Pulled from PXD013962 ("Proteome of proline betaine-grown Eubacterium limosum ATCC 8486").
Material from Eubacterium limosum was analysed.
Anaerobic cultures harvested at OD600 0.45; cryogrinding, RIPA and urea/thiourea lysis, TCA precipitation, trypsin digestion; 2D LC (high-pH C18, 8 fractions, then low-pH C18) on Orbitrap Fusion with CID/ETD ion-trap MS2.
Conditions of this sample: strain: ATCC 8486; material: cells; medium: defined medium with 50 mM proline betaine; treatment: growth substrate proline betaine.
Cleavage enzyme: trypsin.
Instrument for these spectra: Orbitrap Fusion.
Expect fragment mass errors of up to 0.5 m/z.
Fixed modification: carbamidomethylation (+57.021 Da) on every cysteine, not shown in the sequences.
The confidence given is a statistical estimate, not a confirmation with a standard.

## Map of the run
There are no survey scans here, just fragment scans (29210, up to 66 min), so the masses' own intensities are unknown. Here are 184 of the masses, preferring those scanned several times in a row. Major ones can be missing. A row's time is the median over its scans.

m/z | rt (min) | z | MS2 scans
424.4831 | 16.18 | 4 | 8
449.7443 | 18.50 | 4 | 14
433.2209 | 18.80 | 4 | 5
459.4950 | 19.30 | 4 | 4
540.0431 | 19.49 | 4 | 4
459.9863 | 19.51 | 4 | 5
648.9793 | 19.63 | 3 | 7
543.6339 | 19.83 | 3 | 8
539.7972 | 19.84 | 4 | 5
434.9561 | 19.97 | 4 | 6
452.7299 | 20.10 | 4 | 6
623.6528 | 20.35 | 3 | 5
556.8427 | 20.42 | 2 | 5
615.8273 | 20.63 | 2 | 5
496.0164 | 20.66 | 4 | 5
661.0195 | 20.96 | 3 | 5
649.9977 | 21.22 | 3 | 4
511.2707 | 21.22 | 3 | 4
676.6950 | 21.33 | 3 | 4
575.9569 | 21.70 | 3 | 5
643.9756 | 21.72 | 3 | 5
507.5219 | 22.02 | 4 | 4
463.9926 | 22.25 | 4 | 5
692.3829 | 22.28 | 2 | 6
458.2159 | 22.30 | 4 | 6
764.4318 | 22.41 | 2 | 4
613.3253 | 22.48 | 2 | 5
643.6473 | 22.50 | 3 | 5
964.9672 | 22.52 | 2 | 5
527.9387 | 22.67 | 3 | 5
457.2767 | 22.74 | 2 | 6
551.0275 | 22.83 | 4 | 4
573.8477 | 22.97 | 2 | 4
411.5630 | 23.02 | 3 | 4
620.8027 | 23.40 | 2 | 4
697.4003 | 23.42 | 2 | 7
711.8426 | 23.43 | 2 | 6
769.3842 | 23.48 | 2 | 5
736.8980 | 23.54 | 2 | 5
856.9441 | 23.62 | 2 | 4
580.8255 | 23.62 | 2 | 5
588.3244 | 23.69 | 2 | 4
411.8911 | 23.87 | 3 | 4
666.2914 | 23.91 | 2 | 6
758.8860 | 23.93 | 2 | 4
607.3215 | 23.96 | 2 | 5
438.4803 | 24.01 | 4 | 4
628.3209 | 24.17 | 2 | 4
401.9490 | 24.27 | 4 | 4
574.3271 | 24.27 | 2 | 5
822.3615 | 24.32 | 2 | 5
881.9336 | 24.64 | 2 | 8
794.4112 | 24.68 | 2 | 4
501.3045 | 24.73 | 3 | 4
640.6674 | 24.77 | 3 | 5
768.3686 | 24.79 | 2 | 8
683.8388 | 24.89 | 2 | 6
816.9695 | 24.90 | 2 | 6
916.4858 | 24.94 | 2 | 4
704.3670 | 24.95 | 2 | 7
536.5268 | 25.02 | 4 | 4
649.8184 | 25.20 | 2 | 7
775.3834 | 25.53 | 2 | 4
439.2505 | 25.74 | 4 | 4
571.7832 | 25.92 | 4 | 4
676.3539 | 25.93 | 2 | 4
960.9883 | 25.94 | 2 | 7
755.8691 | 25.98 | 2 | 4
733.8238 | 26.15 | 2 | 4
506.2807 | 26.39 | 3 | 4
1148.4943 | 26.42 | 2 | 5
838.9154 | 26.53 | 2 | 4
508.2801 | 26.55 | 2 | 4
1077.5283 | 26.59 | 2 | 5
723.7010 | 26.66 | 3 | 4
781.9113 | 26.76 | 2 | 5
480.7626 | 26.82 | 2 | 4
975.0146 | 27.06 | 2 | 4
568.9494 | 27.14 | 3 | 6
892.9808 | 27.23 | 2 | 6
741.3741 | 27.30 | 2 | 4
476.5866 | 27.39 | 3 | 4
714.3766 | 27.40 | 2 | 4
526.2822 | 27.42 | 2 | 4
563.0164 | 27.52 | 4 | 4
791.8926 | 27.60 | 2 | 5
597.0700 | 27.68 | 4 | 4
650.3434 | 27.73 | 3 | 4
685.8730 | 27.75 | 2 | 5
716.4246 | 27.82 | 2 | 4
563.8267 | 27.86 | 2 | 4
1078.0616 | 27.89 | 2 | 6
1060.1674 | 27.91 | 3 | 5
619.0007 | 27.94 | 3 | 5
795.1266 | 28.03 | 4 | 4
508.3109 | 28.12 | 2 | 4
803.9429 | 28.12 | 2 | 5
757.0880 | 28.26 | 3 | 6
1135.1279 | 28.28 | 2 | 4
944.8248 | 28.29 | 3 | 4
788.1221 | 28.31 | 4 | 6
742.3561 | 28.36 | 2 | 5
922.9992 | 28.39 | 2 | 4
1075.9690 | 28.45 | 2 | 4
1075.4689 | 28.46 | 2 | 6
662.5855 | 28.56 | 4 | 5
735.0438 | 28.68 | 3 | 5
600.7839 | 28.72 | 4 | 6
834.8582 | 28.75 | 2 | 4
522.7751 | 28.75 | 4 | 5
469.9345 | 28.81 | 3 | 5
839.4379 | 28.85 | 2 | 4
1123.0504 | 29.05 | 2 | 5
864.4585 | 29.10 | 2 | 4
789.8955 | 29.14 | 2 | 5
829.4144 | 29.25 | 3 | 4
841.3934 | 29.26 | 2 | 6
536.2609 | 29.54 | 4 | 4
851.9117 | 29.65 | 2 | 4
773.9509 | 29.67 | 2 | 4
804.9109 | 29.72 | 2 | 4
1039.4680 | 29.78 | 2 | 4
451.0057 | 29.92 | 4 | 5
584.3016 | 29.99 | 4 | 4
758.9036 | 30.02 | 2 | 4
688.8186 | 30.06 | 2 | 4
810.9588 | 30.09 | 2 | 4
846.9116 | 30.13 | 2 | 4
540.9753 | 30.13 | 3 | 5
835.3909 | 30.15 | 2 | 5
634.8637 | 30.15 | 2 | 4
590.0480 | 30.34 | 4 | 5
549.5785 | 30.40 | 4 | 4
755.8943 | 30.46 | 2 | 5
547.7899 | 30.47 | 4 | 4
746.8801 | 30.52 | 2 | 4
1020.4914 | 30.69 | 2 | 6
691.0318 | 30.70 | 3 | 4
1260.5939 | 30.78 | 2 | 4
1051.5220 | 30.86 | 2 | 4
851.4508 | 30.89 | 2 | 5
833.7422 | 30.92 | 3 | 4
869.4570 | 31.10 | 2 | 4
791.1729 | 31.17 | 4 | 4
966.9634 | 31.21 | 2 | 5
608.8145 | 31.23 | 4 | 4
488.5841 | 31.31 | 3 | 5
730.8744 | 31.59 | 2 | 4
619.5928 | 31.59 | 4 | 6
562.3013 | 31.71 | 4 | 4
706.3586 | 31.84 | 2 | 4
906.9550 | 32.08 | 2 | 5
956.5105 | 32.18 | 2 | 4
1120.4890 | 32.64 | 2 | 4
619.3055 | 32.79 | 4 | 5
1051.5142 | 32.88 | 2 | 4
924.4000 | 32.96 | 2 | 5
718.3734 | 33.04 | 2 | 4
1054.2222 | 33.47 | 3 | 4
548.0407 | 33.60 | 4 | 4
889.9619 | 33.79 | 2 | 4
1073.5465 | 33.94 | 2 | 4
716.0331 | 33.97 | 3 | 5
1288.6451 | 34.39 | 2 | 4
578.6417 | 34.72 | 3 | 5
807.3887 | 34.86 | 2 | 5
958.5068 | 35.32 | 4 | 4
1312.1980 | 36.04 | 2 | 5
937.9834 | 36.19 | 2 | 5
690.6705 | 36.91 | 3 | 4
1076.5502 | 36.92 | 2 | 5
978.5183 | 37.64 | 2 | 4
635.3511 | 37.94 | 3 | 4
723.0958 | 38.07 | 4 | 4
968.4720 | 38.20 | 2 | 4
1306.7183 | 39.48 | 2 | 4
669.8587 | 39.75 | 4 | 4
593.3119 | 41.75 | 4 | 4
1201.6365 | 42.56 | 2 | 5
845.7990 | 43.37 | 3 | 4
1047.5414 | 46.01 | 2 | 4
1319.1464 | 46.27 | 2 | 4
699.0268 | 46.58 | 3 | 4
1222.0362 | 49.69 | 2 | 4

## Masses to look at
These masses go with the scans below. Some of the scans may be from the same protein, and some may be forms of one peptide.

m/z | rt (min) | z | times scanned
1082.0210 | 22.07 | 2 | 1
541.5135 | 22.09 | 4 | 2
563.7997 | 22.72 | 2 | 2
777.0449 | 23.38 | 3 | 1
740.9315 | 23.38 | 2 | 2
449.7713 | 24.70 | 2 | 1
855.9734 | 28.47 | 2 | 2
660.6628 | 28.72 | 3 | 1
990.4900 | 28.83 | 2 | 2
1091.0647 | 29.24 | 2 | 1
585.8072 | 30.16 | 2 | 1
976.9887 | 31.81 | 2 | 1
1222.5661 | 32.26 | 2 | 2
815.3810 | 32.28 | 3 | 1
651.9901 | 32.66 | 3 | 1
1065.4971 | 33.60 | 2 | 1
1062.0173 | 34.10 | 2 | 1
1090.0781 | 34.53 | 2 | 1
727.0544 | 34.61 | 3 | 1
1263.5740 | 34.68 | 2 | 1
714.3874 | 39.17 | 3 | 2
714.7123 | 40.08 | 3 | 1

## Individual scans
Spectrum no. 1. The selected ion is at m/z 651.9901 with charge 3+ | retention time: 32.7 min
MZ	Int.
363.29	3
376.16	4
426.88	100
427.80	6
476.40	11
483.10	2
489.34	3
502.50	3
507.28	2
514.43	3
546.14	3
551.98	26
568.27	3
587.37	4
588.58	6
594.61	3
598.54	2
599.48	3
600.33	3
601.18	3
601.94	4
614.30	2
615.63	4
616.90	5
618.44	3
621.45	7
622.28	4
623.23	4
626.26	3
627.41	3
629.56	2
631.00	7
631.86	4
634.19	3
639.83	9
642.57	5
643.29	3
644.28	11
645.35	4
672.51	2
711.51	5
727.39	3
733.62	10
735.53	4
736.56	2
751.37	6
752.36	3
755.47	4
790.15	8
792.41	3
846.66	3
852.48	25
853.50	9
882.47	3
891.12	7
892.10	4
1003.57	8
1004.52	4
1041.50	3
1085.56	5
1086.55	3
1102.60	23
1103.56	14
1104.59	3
Peptide candidates: {"DFLIN(deam)DNAVVPPAPEGER": "uncertain", "DFLINDN(deam)AVVPPAPEGER": "uncertain"}
Localization is not certain.
Protein: Aconitate hydratase (B2M23_07205, A0AAC9W2T9)
Assignments (top candidate): y7 = 755.47; y8 = 852.48; y8++ = 426.88; y9++ = 476.40; y12++ = 618.44; y14++ = 733.62; b3 = 376.16; b4 = 489.34; b9 = 1003.57; b10 = 1102.60; b10++ = 551.98; b12-H2O++ = 639.83; y8 M+1 = 853.50; b9 M+1 = 1004.52; b10 M+1 = 1103.56

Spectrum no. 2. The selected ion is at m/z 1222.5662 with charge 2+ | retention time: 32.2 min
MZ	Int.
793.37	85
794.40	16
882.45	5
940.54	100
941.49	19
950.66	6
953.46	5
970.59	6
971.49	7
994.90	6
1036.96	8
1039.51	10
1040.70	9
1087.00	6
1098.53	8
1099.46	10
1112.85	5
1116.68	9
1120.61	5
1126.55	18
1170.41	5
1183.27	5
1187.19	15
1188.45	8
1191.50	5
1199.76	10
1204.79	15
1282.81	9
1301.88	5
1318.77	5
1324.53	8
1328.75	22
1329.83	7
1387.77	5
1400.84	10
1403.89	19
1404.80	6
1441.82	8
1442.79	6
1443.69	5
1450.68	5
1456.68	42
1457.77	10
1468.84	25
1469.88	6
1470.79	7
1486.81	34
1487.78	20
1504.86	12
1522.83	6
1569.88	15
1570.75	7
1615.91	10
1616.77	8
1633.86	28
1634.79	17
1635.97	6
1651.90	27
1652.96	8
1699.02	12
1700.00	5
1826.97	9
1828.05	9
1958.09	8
Peptide candidates: {"ATVTNMGAELGATTSVFPSDDMTK": "secure"}
Protein: Aconitate hydratase (B2M23_07205, A0AAC9W2T9)
Assignments: y7 = 793.37; y8 = 940.54; y9 = 1039.51; y10 = 1126.55; y12 = 1328.75; y14 = 1456.68; y15 = 1569.88; y16 = 1699.02; y18 = 1826.97; y19 = 1958.09; y21++ = 1087.00; y23++ = 1187.19; b12 = 1116.68; b14 = 1318.77; b16 = 1504.86; b17 = 1651.90; b10-H2O = 970.59; b10-NH3 = 971.49; b12-H2O = 1098.53; b13-H2O = 1199.76; b15-H2O = 1387.77; b16-H2O = 1486.81; b17-H2O = 1633.86; y7 M+1 = 794.40; y8 M+1 = 941.49; y12 M+1 = 1329.83; y14 M+1 = 1457.77; y15 M+1 = 1570.75; b17-H2O M+1 = 1634.79; b17 M+1 = 1652.96; y16 M+1 = 1700.00; y18 M+1 = 1828.05

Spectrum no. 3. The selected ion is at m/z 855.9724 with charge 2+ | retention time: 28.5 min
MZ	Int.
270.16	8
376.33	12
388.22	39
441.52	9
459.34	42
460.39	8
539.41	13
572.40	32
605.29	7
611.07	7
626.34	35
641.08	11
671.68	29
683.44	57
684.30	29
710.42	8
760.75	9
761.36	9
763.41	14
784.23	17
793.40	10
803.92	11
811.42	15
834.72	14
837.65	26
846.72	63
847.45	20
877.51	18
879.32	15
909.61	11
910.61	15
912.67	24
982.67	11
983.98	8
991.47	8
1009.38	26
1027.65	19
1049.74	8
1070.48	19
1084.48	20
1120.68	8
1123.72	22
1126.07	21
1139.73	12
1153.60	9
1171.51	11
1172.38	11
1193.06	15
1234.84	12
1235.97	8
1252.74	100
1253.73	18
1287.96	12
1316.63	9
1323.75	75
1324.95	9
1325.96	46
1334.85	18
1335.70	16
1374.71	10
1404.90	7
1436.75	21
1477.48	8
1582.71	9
Peptide candidates: {"GQTVAENVQLVIAPGSK": "secure"}
Protein: Aconitate hydratase (B2M23_07205, A0AAC9W2T9)
Assignments: y4 = 388.22; y5 = 459.34; y6 = 572.40; y7 = 671.68; y9 = 912.67; y13 = 1325.96; y15++ = 763.41; b11 = 1139.73; b12 = 1252.74; b13 = 1323.75; b3-NH3 = 270.16; b7-NH3 = 683.44; b9-H2O = 909.61; b9-NH3 = 910.61; b12-H2O = 1234.84; prec-H2O++ = 846.72; y5 M+1 = 460.39; b7-NH3 M+1 = 684.30; b12-H2O M+1 = 1235.97; b12 M+1 = 1253.73

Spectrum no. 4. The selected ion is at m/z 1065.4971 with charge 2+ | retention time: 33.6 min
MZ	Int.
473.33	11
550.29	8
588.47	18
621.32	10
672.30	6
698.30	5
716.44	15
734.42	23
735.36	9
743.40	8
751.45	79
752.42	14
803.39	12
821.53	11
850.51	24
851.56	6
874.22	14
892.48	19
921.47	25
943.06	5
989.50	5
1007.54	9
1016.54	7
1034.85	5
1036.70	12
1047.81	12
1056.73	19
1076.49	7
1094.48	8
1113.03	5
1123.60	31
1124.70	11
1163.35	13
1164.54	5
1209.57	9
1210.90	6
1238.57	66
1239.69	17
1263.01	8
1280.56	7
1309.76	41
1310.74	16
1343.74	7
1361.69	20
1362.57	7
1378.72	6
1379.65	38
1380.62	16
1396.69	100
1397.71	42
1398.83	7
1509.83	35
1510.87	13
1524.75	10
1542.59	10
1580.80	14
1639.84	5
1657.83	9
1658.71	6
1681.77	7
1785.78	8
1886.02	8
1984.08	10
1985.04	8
Peptide candidates: {"GEDFTALSADSDAVYDQVVK": "secure"}
Protein: Aconitate hydratase (B2M23_07205, A0AAC9W2T9)
Assignments: y4 = 473.33; y5 = 588.47; y6 = 751.45; y7 = 850.51; y8 = 921.47; y9 = 1036.70; y10 = 1123.60; y11 = 1238.57; y12 = 1309.76; y13 = 1396.69; y14 = 1509.83; y15 = 1580.80; y16 = 1681.77; b5 = 550.29; b6 = 621.32; b7 = 734.42; b8 = 821.53; b9 = 892.48; b10 = 1007.54; b11 = 1094.48; b12 = 1209.57; b13 = 1280.56; b14 = 1379.65; b15 = 1542.59; b16 = 1657.83; b17 = 1785.78; y13-H2O = 1378.72; b7-H2O = 716.44; b8-H2O = 803.39; b10-H2O = 989.50; b11-H2O = 1076.49; b14-H2O = 1361.69; b15-H2O = 1524.75; b16-H2O = 1639.84; prec-H2O++ = 1056.73; b7 M+1 = 735.36; y6 M+1 = 752.42; y7 M+1 = 851.56; y10 M+1 = 1124.70; y11 M+1 = 1239.69; y12 M+1 = 1310.74; b14-H2O M+1 = 1362.57; b14 M+1 = 1380.62; y13 M+1 = 1397.71; y14 M+1 = 1510.87; b16 M+1 = 1658.71

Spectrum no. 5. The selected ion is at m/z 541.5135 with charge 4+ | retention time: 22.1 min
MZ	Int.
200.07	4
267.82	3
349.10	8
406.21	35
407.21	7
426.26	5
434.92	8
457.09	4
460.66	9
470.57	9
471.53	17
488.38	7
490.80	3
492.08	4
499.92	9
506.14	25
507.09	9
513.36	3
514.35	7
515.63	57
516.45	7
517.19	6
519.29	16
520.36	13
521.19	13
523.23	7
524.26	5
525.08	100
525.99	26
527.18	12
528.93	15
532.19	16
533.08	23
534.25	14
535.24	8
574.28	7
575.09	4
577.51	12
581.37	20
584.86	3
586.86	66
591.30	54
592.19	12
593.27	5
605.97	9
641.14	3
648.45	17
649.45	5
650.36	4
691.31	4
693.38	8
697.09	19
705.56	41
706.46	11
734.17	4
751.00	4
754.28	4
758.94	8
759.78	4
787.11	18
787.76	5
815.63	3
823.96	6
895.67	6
Peptide candidates: {"AKDNHGGFIIGGQNYGQGSSR": "probable"}
Protein: Aconitate hydratase (B2M23_07205, A0AAC9W2T9)
Assignments: y3 = 349.10; y4 = 406.21; y6 = 591.30; y7 = 754.28; y8++ = 434.92; b2 = 200.07; b13++ = 648.45; b14++ = 705.56; b15++ = 787.11; b15+++ = 525.08; b16++ = 815.63; b17+++ = 586.86; b18+++ = 605.97; y5-NH3 = 517.19; y6-NH3 = 574.28; b14+++ or b9++ = 470.57; y4 M+1 = 407.21; y6 M+1 = 592.19

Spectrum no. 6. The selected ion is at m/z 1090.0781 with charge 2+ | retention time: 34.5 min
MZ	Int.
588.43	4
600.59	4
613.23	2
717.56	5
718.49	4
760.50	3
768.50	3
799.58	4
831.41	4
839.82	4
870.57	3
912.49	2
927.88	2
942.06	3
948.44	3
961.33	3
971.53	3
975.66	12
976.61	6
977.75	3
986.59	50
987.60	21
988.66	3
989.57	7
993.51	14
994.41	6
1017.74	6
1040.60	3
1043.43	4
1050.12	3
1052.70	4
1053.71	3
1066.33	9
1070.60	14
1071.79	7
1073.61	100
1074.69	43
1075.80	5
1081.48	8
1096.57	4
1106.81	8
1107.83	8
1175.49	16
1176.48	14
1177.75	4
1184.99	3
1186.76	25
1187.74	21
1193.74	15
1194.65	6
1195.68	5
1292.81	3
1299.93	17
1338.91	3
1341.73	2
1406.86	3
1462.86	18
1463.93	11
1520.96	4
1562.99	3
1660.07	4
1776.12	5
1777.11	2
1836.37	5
Peptide candidates: {"SGTVSADVYLLSPETAAISAVK": "probable"}
Protein: Aconitate hydratase (B2M23_07205, A0AAC9W2T9)
Assignments: y6 = 588.43; y8 = 760.50; y10 = 986.59; y11 = 1073.61; y12 = 1186.76; y13 = 1299.93; y14 = 1462.86; b10 = 993.51; b12 = 1193.74; b10-H2O = 975.66; b10-H2O M+1 = 976.61; y10 M+1 = 987.60; b10 M+1 = 994.41; y11 M+1 = 1074.69; y12 M+1 = 1187.74; b12 M+1 = 1194.65; y14 M+1 = 1463.93

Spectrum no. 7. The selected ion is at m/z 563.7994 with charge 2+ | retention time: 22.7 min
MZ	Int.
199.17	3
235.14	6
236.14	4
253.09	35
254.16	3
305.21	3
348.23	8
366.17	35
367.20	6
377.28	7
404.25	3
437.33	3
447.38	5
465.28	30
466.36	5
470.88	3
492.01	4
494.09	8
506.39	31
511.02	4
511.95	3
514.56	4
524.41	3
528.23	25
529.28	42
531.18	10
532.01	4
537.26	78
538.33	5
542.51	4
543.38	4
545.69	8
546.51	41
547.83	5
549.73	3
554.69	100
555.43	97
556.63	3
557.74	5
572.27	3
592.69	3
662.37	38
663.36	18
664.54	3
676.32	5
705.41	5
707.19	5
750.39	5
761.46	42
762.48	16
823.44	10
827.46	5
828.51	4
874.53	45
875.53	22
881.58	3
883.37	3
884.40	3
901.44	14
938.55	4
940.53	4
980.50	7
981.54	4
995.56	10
Peptide candidates: {"DHLVVGEMVK": "secure"}
Protein: Aconitate hydratase (B2M23_07205, A0AAC9W2T9)
Assignments: y3 = 377.28; y6 = 662.37; y7 = 761.46; y8 = 874.53; b2 = 253.09; b3 = 366.17; b4 = 465.28; b7 = 750.39; b8 = 881.58; b9 = 980.50; b2-H2O = 235.14; b3-H2O = 348.23; b4-H2O = 447.38; a4 = 437.33; y4 or y9++ = 506.39; prec-H2O++ = 554.69; b3 M+1 = 367.20; b4 M+1 = 466.36; y6 M+1 = 663.36; y7 M+1 = 762.48; y8 M+1 = 875.53; b9 M+1 = 981.54

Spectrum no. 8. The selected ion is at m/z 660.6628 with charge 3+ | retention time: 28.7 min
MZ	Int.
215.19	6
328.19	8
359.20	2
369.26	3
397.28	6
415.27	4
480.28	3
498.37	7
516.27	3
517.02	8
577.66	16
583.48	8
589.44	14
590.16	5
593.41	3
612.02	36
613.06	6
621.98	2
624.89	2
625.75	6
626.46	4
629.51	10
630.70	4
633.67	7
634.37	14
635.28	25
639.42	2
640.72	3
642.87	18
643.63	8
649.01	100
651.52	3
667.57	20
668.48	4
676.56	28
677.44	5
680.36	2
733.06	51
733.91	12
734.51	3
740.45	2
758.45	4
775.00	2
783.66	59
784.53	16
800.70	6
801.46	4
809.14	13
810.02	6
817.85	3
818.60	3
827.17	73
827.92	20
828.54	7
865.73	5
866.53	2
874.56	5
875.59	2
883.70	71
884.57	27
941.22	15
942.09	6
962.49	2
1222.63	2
Peptide candidates: {"VDLSTLEPLTACPHSPDK": "secure"}
Protein: Aconitate hydratase (B2M23_07205, A0AAC9W2T9)
Assignments: y3 = 359.20; y5 = 583.48; y6 = 680.36; y11 = 1222.63; y11++ = 612.02; y12++ = 676.56; y13++ = 733.06; y14++ = 783.66; y15++ = 827.17; y16++ = 883.70; y16+++ = 589.44; y17++ = 941.22; b2 = 215.19; b3 = 328.19; b4 = 415.27; b5 = 516.27; b6 = 629.51; b7 = 758.45; y12-H2O++ = 667.57; b4-H2O = 397.28; b7-H2O = 740.45; b6 M+1 = 630.70

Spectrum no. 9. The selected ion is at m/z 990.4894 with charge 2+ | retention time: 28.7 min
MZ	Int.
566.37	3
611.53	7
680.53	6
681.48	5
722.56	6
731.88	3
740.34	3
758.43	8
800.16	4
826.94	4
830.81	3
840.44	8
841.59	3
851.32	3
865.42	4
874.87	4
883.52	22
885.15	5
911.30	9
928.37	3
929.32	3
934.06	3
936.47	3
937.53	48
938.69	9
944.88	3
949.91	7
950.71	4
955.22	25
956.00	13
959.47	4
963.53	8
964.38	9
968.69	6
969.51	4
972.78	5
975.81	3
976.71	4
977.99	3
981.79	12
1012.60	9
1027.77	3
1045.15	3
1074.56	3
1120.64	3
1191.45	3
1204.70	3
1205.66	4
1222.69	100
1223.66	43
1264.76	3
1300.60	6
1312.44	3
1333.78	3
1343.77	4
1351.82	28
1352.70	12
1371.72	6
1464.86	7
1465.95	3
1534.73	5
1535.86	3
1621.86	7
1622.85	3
Same neutral mass as scan 8, at another charge and at about the same time. Recurring here: scan 8's b7, y6, y11 and y16++.
Peptide candidates: {"VDLSTLEPLTACPHSPDK": "secure"}
Protein: Aconitate hydratase (B2M23_07205, A0AAC9W2T9)
Assignments: y6 = 680.53; y7 = 840.44; y8 = 911.30; y9 = 1012.60; y11 = 1222.69; y12 = 1351.82; y13 = 1464.86; y16++ = 883.52; b7 = 758.43; b9 = 968.69; b12 = 1300.60; b14 = 1534.73; b15 = 1621.86; y5-NH3 = 566.37; y11-H2O = 1204.70; y11-NH3 = 1205.66; y12-H2O = 1333.78; b6-H2O = 611.53; b7-H2O = 740.34; prec-H2O++ = 981.79; y7 M+1 = 841.59; b9 M+1 = 969.51; y11 M+1 = 1223.66; y12 M+1 = 1352.70; y13 M+1 = 1465.95; b14 M+1 = 1535.86; b15 M+1 = 1622.85

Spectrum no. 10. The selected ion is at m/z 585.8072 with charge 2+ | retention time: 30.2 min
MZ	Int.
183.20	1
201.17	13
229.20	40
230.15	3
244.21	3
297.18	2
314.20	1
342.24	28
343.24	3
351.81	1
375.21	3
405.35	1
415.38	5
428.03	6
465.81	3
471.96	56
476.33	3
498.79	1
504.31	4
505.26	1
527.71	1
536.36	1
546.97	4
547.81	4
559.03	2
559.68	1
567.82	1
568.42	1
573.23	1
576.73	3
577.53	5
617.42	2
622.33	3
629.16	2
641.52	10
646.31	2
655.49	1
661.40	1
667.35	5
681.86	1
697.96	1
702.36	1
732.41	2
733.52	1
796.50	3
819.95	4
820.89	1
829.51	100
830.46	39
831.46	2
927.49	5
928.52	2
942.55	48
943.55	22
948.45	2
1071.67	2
Peptide candidates: {"VELPDIEMPK": "secure"}
Protein: Aconitate hydratase (B2M23_07205, A0AAC9W2T9)
Assignments: y2 = 244.21; y3 = 375.21; y4 = 504.31; y6 = 732.41; y7 = 829.51; y7++ = 415.38; y8 = 942.55; y8++ = 471.96; b2 = 229.20; b3 = 342.24; b6 = 667.35; b7 = 796.50; b8 = 927.49; a2 = 201.17; y4 M+1 = 505.26; y6 M+1 = 733.52; y7 M+1 = 830.46; b8 M+1 = 928.52; y8 M+1 = 943.55

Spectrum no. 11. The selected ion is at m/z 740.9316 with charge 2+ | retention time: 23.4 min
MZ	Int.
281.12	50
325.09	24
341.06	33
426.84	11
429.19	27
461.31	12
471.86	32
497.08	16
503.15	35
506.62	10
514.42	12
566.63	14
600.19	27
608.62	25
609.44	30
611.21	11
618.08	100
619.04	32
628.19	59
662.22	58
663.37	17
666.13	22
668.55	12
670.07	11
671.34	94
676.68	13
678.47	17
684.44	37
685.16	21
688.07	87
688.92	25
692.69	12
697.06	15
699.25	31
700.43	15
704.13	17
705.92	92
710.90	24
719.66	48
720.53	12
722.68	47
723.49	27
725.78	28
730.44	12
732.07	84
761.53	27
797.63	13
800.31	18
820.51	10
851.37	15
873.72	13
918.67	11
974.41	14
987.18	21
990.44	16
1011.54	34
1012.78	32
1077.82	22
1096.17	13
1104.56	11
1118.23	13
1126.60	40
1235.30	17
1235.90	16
Compared with scan 7, the neutral mass is about 354.26 Da heavier. Recurring here: that scan's y6 and y7. Moved by the same mass: that scan's b7 to 1104.56 (b10 here).
Peptide candidates: {"IIKDHLVVGEMVK": "secure"}
Protein: Aconitate hydratase (B2M23_07205, A0AAC9W2T9)
Assignments: y6 = 662.22; y7 = 761.53; y9 = 1011.54; y10 = 1126.60; y11++ = 628.19; y12++ = 684.44; b8 = 918.67; b10 = 1104.56; prec-H2O++ = 732.07; y6 M+1 = 663.37

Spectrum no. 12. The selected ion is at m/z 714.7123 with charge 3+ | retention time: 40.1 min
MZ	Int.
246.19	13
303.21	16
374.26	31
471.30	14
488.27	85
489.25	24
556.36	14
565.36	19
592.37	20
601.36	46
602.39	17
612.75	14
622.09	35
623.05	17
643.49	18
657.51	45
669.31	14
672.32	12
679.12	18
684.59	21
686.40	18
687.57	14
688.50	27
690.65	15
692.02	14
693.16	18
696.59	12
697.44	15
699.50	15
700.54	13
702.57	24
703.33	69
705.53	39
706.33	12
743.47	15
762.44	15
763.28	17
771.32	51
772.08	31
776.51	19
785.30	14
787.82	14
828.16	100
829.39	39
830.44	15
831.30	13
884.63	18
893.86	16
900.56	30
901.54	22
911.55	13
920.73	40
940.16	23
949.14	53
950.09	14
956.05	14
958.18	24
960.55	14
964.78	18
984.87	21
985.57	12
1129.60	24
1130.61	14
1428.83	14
Peptide candidates: {"QVLTMLAEN(deam)GALADLLNAGAR": "probable"}
Protein: Aconitate hydratase (B2M23_07205, A0AAC9W2T9)
Assignments: y2 = 246.19; y3 = 303.21; y4 = 374.26; y5 = 488.27; y6 = 601.36; y9 = 900.56; y16++ = 785.30; y19++ = 958.18; b6 = 686.40; b11 = 1129.60; b11++ = 565.36; b12++ = 622.09; b13++ = 657.51; b14 = 1428.83; b15++ = 771.32; b16++ = 828.16; b18++ = 920.73; b19++ = 949.14; b20++ = 984.87; y5-NH3 = 471.30; y7-NH3 = 697.44; y16-H2O++ = 776.51; b15-H2O++ = 762.44; b18-H2O++ = 911.55; b19-H2O++ = 940.16; b5-NH3 or b11-H2O++ = 556.36; y5 M+1 = 489.25; y6 M+1 = 602.39; b11 M+1 = 1130.61

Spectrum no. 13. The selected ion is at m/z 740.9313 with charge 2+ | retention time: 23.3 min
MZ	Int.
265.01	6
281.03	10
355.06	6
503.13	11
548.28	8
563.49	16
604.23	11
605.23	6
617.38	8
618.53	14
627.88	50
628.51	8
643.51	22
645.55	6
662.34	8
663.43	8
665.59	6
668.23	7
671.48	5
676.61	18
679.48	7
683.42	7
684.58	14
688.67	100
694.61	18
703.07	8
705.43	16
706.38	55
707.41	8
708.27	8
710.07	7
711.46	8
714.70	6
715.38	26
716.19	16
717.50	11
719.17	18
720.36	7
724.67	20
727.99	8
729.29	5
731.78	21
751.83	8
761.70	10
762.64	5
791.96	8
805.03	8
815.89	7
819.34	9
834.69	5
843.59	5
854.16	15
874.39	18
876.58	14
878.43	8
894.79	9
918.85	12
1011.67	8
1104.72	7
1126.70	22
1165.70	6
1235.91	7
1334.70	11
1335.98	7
The same precursor as scan 11 and at about the same time. Recurring here: scan 11's b8, b10, y6, y7, y9, y10, y11++ and y12++.
Peptide candidates: {"IIKDHLVVGEMVK": "secure"}
Protein: Aconitate hydratase (B2M23_07205, A0AAC9W2T9)
Assignments: y5 = 563.49; y6 = 662.34; y7 = 761.70; y9 = 1011.67; y10 = 1126.70; y11++ = 627.88; y12++ = 684.58; b8 = 918.85; b10 = 1104.72; b11 = 1235.91; b11++ = 618.53; b12 = 1334.70; y6-NH3 = 645.55; y7 M+1 = 762.64

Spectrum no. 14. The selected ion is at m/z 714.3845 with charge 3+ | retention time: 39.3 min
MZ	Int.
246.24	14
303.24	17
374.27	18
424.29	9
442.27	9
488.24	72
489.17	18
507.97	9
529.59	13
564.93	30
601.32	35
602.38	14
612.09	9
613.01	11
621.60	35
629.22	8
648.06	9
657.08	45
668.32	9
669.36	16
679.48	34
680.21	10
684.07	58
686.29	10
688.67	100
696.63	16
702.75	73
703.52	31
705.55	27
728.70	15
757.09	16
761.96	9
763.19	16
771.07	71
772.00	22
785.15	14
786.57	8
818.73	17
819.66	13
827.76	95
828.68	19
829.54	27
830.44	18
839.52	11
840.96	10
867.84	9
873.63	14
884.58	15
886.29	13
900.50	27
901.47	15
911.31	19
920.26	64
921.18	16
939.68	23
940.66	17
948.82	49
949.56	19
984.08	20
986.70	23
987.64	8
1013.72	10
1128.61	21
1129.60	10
Compared with scan 12, this peptide measures about 0.98 Da lighter. Recurring here: scan 12's b19++, y2, y3, y4, y5, y6, y9 and y16++.
Peptide candidates: {"QVLTMLAENGALADLLNAGAR": "secure"}
Protein: Aconitate hydratase (B2M23_07205, A0AAC9W2T9)
Assignments: y2 = 246.24; y3 = 303.24; y4 = 374.27; y5 = 488.24; y6 = 601.32; y8 = 829.54; y9 = 900.50; y10 = 1013.72; y15++ = 728.70; y16++ = 785.15; b4 = 442.27; b10++ = 529.59; b11 = 1128.61; b11++ = 564.93; b12++ = 621.60; b13++ = 657.08; b15++ = 771.07; b16++ = 827.76; b17++ = 884.58; b18++ = 920.26; b19++ = 948.82; b20++ = 984.08; b4-H2O = 424.29; b6-NH3 = 669.36; b13-H2O++ = 648.06; b14-H2O++ = 705.55; b15-H2O++ = 761.96; b19-H2O++ = 939.68; y5 M+1 = 489.17; y6 M+1 = 602.38; y8 M+1 = 830.44; y9 M+1 = 901.47; b11 M+1 = 1129.60

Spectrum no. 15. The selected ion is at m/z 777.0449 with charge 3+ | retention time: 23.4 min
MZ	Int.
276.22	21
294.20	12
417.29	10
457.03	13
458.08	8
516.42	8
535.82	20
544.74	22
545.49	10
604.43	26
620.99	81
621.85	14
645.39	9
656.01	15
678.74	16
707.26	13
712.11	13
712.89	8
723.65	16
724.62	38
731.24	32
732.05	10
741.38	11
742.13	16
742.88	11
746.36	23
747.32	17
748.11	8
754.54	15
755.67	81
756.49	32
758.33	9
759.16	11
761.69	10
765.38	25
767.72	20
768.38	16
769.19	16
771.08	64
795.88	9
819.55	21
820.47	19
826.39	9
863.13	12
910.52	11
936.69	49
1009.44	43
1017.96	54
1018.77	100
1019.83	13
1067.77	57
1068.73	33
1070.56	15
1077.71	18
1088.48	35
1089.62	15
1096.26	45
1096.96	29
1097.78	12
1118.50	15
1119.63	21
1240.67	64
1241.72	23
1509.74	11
Peptide candidates: {"HGVYFSKPGN(deam)GICHQVEIER as its M+1 isotope": "uncertain"}
Protein: Aconitate hydratase (B2M23_07205, A0AAC9W2T9), if the peptide is right
Assignments: y3 = 417.29; y5 = 645.39; y7 = 910.52; y8 = 1070.56; y10 = 1240.67; y10++ = 620.99; y11++ = 678.74; y12++ = 707.26; y13 = 1509.74; y13++ = 755.67; y15++ = 863.13; y16++ = 936.69; y17++ = 1017.96; y18++ = 1067.77; y19++ = 1096.26; y19+++ = 731.24; b3 = 294.20; b5 = 604.43; b10 = 1088.48; b10++ = 544.74; b19++ = 1077.71; b3-H2O = 276.22; y8++ or b10-H2O++ = 535.82; b7 or y14++ = 819.55; prec-H2O+++ = 771.08; b10 M+1 = 1089.62; y10 M+1 = 1241.72

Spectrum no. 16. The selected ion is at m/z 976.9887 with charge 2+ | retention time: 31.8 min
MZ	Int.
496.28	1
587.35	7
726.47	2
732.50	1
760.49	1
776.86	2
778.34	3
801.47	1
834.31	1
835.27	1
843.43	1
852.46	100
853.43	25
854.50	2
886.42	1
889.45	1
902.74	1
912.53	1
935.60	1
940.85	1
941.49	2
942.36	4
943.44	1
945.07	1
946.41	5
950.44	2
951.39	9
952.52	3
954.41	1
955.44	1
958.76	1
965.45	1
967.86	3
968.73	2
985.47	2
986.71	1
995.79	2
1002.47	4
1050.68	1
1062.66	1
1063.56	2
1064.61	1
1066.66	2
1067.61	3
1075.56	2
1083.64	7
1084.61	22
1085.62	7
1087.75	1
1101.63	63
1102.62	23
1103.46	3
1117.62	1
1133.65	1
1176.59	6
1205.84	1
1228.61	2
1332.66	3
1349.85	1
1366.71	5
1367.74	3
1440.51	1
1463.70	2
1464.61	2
Peptide candidates: {"DFLINDNAVVPPAPEGER": "probable"}
Protein: Aconitate hydratase (B2M23_07205, A0AAC9W2T9)
Assignments: y5 = 587.35; y8 = 852.46; y9 = 951.39; b9 = 1002.47; b10 = 1101.63; b13 = 1366.71; b14 = 1463.70; y13-H2O = 1332.66; b9-NH3 = 985.47; b10-H2O = 1083.64; b10-NH3 = 1084.61; y8 M+1 = 853.43; y9 M+1 = 952.52; b10-NH3 M+1 = 1085.62; b10 M+1 = 1102.62; b13 M+1 = 1367.74; b14 M+1 = 1464.61

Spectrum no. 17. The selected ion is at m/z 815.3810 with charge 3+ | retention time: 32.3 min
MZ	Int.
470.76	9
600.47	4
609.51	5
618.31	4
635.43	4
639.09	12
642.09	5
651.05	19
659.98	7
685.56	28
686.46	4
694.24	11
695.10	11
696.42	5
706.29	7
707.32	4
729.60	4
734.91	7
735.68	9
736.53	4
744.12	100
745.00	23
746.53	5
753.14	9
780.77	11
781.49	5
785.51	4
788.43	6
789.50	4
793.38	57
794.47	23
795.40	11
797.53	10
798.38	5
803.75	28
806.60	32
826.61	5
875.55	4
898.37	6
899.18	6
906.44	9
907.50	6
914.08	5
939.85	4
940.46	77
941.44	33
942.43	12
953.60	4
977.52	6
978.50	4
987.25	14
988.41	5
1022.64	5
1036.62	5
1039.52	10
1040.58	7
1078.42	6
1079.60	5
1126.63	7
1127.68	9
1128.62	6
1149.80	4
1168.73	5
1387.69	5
The same neutral mass as scan 2, at another charge and at about the same time. Shared peaks include that scan's y7, y8, y9 and y10.
Peptide candidates: {"ATVTNMGAELGATTSVFPSDDMTK": "probable"}
Protein: Aconitate hydratase (B2M23_07205, A0AAC9W2T9)
Assignments: y6 = 696.42; y7 = 793.38; y8 = 940.46; y8++ = 470.76; y9 = 1039.52; y10 = 1126.63; y15++ = 785.51; y18++ = 914.08; y20++ = 1036.62; b6 = 618.31; b8 = 746.53; b9 = 875.55; b14++ = 659.98; b16++ = 753.14; b17++ = 826.61; b23++ = 1149.80; y22-H2O++ = 1127.68; b14-H2O++ = 651.05; b15-H2O = 1387.69; b15-H2O++ = 694.24; b16-H2O++ = 744.12; y7 M+1 = 794.47; y8 M+1 = 941.44; y9 M+1 = 1040.58

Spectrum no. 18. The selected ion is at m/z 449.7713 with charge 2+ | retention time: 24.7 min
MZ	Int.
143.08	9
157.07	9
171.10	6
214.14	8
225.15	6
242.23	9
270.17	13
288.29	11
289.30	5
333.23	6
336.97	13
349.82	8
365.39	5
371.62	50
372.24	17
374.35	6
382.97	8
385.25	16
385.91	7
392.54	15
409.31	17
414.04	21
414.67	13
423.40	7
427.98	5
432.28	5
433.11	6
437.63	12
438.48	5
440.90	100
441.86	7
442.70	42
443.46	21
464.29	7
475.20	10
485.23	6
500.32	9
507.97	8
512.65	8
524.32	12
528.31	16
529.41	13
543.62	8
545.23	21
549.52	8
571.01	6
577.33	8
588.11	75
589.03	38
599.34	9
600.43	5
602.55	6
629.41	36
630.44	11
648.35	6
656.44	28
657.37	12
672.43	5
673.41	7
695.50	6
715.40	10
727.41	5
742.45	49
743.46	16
Peptide candidates: {"GVLTNPLGK": "secure"}
Protein: Aconitate hydratase (B2M23_07205, A0AAC9W2T9)
Assignments: y5 = 528.31; y6 = 629.41; y7 = 742.45; y7++ = 371.62; b2 = 157.07; b3 = 270.17; b5 = 485.23; b7 = 695.50; a3 = 242.23; prec-H2O++ = 440.90; y6 M+1 = 630.44; y7 M+1 = 743.46

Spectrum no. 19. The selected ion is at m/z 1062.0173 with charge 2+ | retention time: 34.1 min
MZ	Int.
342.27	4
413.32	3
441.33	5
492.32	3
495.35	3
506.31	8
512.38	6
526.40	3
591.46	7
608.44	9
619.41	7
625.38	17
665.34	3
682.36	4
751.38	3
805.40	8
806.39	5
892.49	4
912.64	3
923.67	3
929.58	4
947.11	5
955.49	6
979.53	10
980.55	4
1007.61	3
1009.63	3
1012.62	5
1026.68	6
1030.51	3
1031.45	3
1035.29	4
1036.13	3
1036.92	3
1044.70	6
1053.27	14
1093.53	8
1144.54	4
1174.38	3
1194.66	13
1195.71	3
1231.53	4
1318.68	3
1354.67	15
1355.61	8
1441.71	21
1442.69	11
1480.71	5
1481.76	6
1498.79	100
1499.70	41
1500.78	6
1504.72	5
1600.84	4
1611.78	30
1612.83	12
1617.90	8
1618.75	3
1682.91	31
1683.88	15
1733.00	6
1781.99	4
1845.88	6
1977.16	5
Peptide candidates: {"VNQVAIGSCTNSSWLDLMK": "secure"}
Protein: Aconitate hydratase (B2M23_07205, A0AAC9W2T9)
Assignments: y4 = 506.31; y5 = 619.41; y6 = 805.40; y7 = 892.49; y8 = 979.53; y9 = 1093.53; y10 = 1194.66; y11 = 1354.67; y12 = 1441.71; y13 = 1498.79; y14 = 1611.78; y15 = 1682.91; y16 = 1781.99; y17++ = 955.49; b3 = 342.27; b4 = 441.33; b5 = 512.38; b6 = 625.38; b7 = 682.36; b9 = 929.58; b10 = 1030.51; b11 = 1144.54; b12 = 1231.53; b13 = 1318.68; b14 = 1504.72; b15 = 1617.90; b16 = 1733.00; b17 = 1845.88; y13-H2O = 1480.71; y13-NH3 = 1481.76; b5-NH3 = 495.35; b6-NH3 = 608.44; b7-NH3 = 665.34; b8-H2O = 751.38; b15-NH3 = 1600.84; a4 = 413.32; prec-H2O++ = 1053.27; y8 M+1 = 980.55; b10 M+1 = 1031.45; y10 M+1 = 1195.71; y11 M+1 = 1355.61; y12 M+1 = 1442.69; y13 M+1 = 1499.70; y14 M+1 = 1612.83; b15 M+1 = 1618.75; y15 M+1 = 1683.88

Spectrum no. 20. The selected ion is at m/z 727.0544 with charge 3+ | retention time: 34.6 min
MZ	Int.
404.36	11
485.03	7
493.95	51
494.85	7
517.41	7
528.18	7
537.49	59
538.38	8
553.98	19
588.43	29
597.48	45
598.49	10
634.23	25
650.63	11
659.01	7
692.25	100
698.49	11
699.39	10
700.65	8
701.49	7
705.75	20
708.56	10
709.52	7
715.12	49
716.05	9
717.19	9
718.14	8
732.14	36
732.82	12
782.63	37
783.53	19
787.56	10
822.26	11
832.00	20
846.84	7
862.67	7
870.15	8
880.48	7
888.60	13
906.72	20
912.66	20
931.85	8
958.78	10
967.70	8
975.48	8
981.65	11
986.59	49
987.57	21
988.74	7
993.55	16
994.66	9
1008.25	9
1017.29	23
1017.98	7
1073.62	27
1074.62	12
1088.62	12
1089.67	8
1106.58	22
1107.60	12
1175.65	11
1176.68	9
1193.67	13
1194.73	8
Same neutral mass as scan 6, in a different charge state and at about the same time. Recurring here: scan 6's b10, b12, y6, y10 and y11.
Peptide candidates: {"SGTVSADVYLLSPETAAISAVK": "secure"}
Protein: Aconitate hydratase (B2M23_07205, A0AAC9W2T9)
Assignments: y4 = 404.36; y5 = 517.41; y6 = 588.43; y10 = 986.59; y10++ = 493.95; y11 = 1073.62; y11++ = 537.49; y13++ = 650.63; y14++ = 732.14; y20++ = 1017.98; b9 = 880.48; b10 = 993.55; b11 = 1106.58; b11++ = 553.98; b12 = 1193.67; b12++ = 597.48; b17++ = 832.00; b18++ = 888.60; b21++ = 1017.29; b10-H2O = 975.48; b11-H2O = 1088.62; b12-H2O = 1175.65; b16-H2O++ = 787.56; b21-H2O++ = 1008.25; b20-H2O++ or y19-H2O++ = 958.78; y19++ or b20++ = 967.70; y10 M+1 = 987.57; b10 M+1 = 994.66; y11 M+1 = 1074.62; b11-H2O M+1 = 1089.67; b11 M+1 = 1107.60; b12-H2O M+1 = 1176.68; b12 M+1 = 1194.73

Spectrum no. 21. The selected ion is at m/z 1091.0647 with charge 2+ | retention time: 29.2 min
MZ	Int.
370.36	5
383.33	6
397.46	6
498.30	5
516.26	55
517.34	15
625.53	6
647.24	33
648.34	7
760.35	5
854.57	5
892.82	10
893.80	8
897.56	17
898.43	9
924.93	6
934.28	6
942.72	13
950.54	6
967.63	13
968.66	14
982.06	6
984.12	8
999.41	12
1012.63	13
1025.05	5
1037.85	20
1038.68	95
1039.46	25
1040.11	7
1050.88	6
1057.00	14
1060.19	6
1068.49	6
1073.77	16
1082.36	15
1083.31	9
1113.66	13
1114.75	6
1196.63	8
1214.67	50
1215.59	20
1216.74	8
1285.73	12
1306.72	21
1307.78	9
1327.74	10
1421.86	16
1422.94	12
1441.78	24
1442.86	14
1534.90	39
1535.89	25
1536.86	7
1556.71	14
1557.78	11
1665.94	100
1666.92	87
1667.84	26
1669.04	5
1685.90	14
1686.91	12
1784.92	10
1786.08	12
Peptide candidates: {"ALIVVEDNITTDHIMPSNAK": "secure"}
Protein: Aconitate hydratase (B2M23_07205, A0AAC9W2T9)
Assignments: y5 = 516.26; y6 = 647.24; y7 = 760.35; y8 = 897.56; y9 = 1012.63; y10 = 1113.66; y11 = 1214.67; y12 = 1327.74; y13 = 1441.78; y14 = 1556.71; y15 = 1685.90; y16 = 1784.92; y17++ = 942.72; y18++ = 999.41; b4 = 397.46; b6 = 625.53; b8 = 854.57; b9 = 967.63; b13 = 1421.86; b14 = 1534.90; b15 = 1665.94; y5-H2O = 498.30; y11-H2O = 1196.63; b9-NH3 = 950.54; prec-H2O++ = 1082.36; y5 M+1 = 517.34; y6 M+1 = 648.34; y8 M+1 = 898.43; y10 M+1 = 1114.75; y11 M+1 = 1215.59; b13 M+1 = 1422.94; y13 M+1 = 1442.86; b14 M+1 = 1535.89; y14 M+1 = 1557.78; b15 M+1 = 1666.92; y15 M+1 = 1686.91; y16 M+1 = 1786.08

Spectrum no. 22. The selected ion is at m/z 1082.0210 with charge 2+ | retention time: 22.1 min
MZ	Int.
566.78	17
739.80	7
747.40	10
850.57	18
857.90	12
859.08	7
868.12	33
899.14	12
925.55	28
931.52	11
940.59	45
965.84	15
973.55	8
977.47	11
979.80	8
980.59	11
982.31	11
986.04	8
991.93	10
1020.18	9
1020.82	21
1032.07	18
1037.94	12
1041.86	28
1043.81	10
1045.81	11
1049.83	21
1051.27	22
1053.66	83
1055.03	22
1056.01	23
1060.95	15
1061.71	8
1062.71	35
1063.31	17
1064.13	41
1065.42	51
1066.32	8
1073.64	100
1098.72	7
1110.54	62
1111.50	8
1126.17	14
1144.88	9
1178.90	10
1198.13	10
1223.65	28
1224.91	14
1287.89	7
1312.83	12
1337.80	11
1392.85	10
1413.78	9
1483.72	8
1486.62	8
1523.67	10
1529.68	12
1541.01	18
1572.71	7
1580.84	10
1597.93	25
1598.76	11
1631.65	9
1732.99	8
Peptide candidates: {"AKDNHGGFIIGGQNYGQGSSR": "probable"}
Protein: Aconitate hydratase (B2M23_07205, A0AAC9W2T9)
Assignments: y11 = 1110.54; y12 = 1223.65; y14 = 1483.72; y15 = 1541.01; y16 = 1597.93; y17++ = 868.12; b9 = 940.59; b15 = 1572.71; y8-H2O = 850.57; y16-NH3 = 1580.84; y19-H2O++ = 973.55; b14-NH3 = 1392.85; b20-H2O++ = 986.04; y10 or b10 = 1053.66; y11 M+1 = 1111.50; y16 M+1 = 1598.76

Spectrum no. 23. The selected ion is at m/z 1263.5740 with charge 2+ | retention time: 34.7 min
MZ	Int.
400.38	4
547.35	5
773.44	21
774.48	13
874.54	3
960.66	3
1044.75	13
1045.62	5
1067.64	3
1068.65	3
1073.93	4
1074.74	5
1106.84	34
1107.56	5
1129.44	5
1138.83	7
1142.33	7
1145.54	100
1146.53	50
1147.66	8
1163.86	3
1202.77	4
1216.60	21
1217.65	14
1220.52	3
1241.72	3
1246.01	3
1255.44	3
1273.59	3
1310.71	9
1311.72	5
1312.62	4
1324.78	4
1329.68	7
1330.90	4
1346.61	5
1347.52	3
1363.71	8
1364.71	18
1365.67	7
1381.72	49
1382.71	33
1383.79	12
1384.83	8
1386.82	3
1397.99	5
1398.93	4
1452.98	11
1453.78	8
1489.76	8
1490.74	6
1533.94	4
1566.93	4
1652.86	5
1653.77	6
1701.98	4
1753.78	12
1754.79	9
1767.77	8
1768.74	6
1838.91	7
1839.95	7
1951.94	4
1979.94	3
Peptide candidates: {"SNIPYLADYCLAPCDPEFPQR": "secure"}
Protein: Aconitate hydratase (B2M23_07205, A0AAC9W2T9)
Assignments: y3 = 400.38; y6 = 773.44; y9 = 1145.54; y10 = 1216.60; y11 = 1329.68; y12 = 1489.76; y13 = 1652.86; y14 = 1767.77; y15 = 1838.91; y18++ = 1106.84; b8 = 874.54; b11 = 1310.71; b12 = 1381.72; b15 = 1753.78; b17 = 1979.94; b12-H2O = 1363.71; b12-NH3 = 1364.71; y6 M+1 = 774.48; y9 M+1 = 1146.53; y10 M+1 = 1217.65; b12-NH3 M+1 = 1365.67; b12 M+1 = 1382.71; y12 M+1 = 1490.74; y13 M+1 = 1653.77; b15 M+1 = 1754.79; y14 M+1 = 1768.74; y15 M+1 = 1839.95

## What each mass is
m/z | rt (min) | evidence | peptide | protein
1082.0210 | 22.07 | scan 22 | AKDNHGGFIIGGQNYGQGSSR | Aconitate hydratase (A0AAC9W2T9)
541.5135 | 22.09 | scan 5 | AKDNHGGFIIGGQNYGQGSSR | Aconitate hydratase (A0AAC9W2T9)
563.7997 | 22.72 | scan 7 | DHLVVGEMVK | Aconitate hydratase (A0AAC9W2T9)
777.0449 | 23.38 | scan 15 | HGVYFSKPGN(deam)GICHQVEIER as its M+1 isotope (uncertain) | Aconitate hydratase (A0AAC9W2T9), if the peptide is right
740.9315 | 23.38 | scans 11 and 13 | IIKDHLVVGEMVK | Aconitate hydratase (A0AAC9W2T9)
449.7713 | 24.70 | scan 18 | GVLTNPLGK | Aconitate hydratase (A0AAC9W2T9)
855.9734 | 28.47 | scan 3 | GQTVAENVQLVIAPGSK | Aconitate hydratase (A0AAC9W2T9)
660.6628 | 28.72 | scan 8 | VDLSTLEPLTACPHSPDK | Aconitate hydratase (A0AAC9W2T9)
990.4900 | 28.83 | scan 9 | VDLSTLEPLTACPHSPDK | Aconitate hydratase (A0AAC9W2T9)
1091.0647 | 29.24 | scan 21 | ALIVVEDNITTDHIMPSNAK | Aconitate hydratase (A0AAC9W2T9)
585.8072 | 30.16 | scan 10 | VELPDIEMPK | Aconitate hydratase (A0AAC9W2T9)
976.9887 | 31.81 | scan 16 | DFLINDNAVVPPAPEGER | Aconitate hydratase (A0AAC9W2T9)
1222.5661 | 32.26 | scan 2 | ATVTNMGAELGATTSVFPSDDMTK | Aconitate hydratase (A0AAC9W2T9)
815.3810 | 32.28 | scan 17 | ATVTNMGAELGATTSVFPSDDMTK | Aconitate hydratase (A0AAC9W2T9)
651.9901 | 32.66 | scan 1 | DFLIN(deam)DNAVVPPAPEGER (site uncertain) | Aconitate hydratase (A0AAC9W2T9)
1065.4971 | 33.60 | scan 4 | GEDFTALSADSDAVYDQVVK | Aconitate hydratase (A0AAC9W2T9)
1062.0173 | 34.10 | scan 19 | VNQVAIGSCTNSSWLDLMK | Aconitate hydratase (A0AAC9W2T9)
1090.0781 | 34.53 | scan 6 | SGTVSADVYLLSPETAAISAVK | Aconitate hydratase (A0AAC9W2T9)
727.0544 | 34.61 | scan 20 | SGTVSADVYLLSPETAAISAVK | Aconitate hydratase (A0AAC9W2T9)
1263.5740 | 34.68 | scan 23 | SNIPYLADYCLAPCDPEFPQR | Aconitate hydratase (A0AAC9W2T9)
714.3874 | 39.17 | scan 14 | QVLTMLAENGALADLLNAGAR | Aconitate hydratase (A0AAC9W2T9)
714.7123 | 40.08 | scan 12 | QVLTMLAEN(deam)GALADLLNAGAR | Aconitate hydratase (A0AAC9W2T9)

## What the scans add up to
- Scans 1, 2, 3, 4, 5, 6, 7, 8, 9, 10, 11, 12, 13, 14, 16, 17, 18, 19, 20, 21, 22 and 23: 15 peptides of Aconitate hydratase (B2M23_07205, A0AAC9W2T9). These scans cover residues 9-21, 208-231, 240-277, 289-307, 314-351, 385-443, 469-488 and 494-535 of its 640 residues. Scan 15 may belong here too.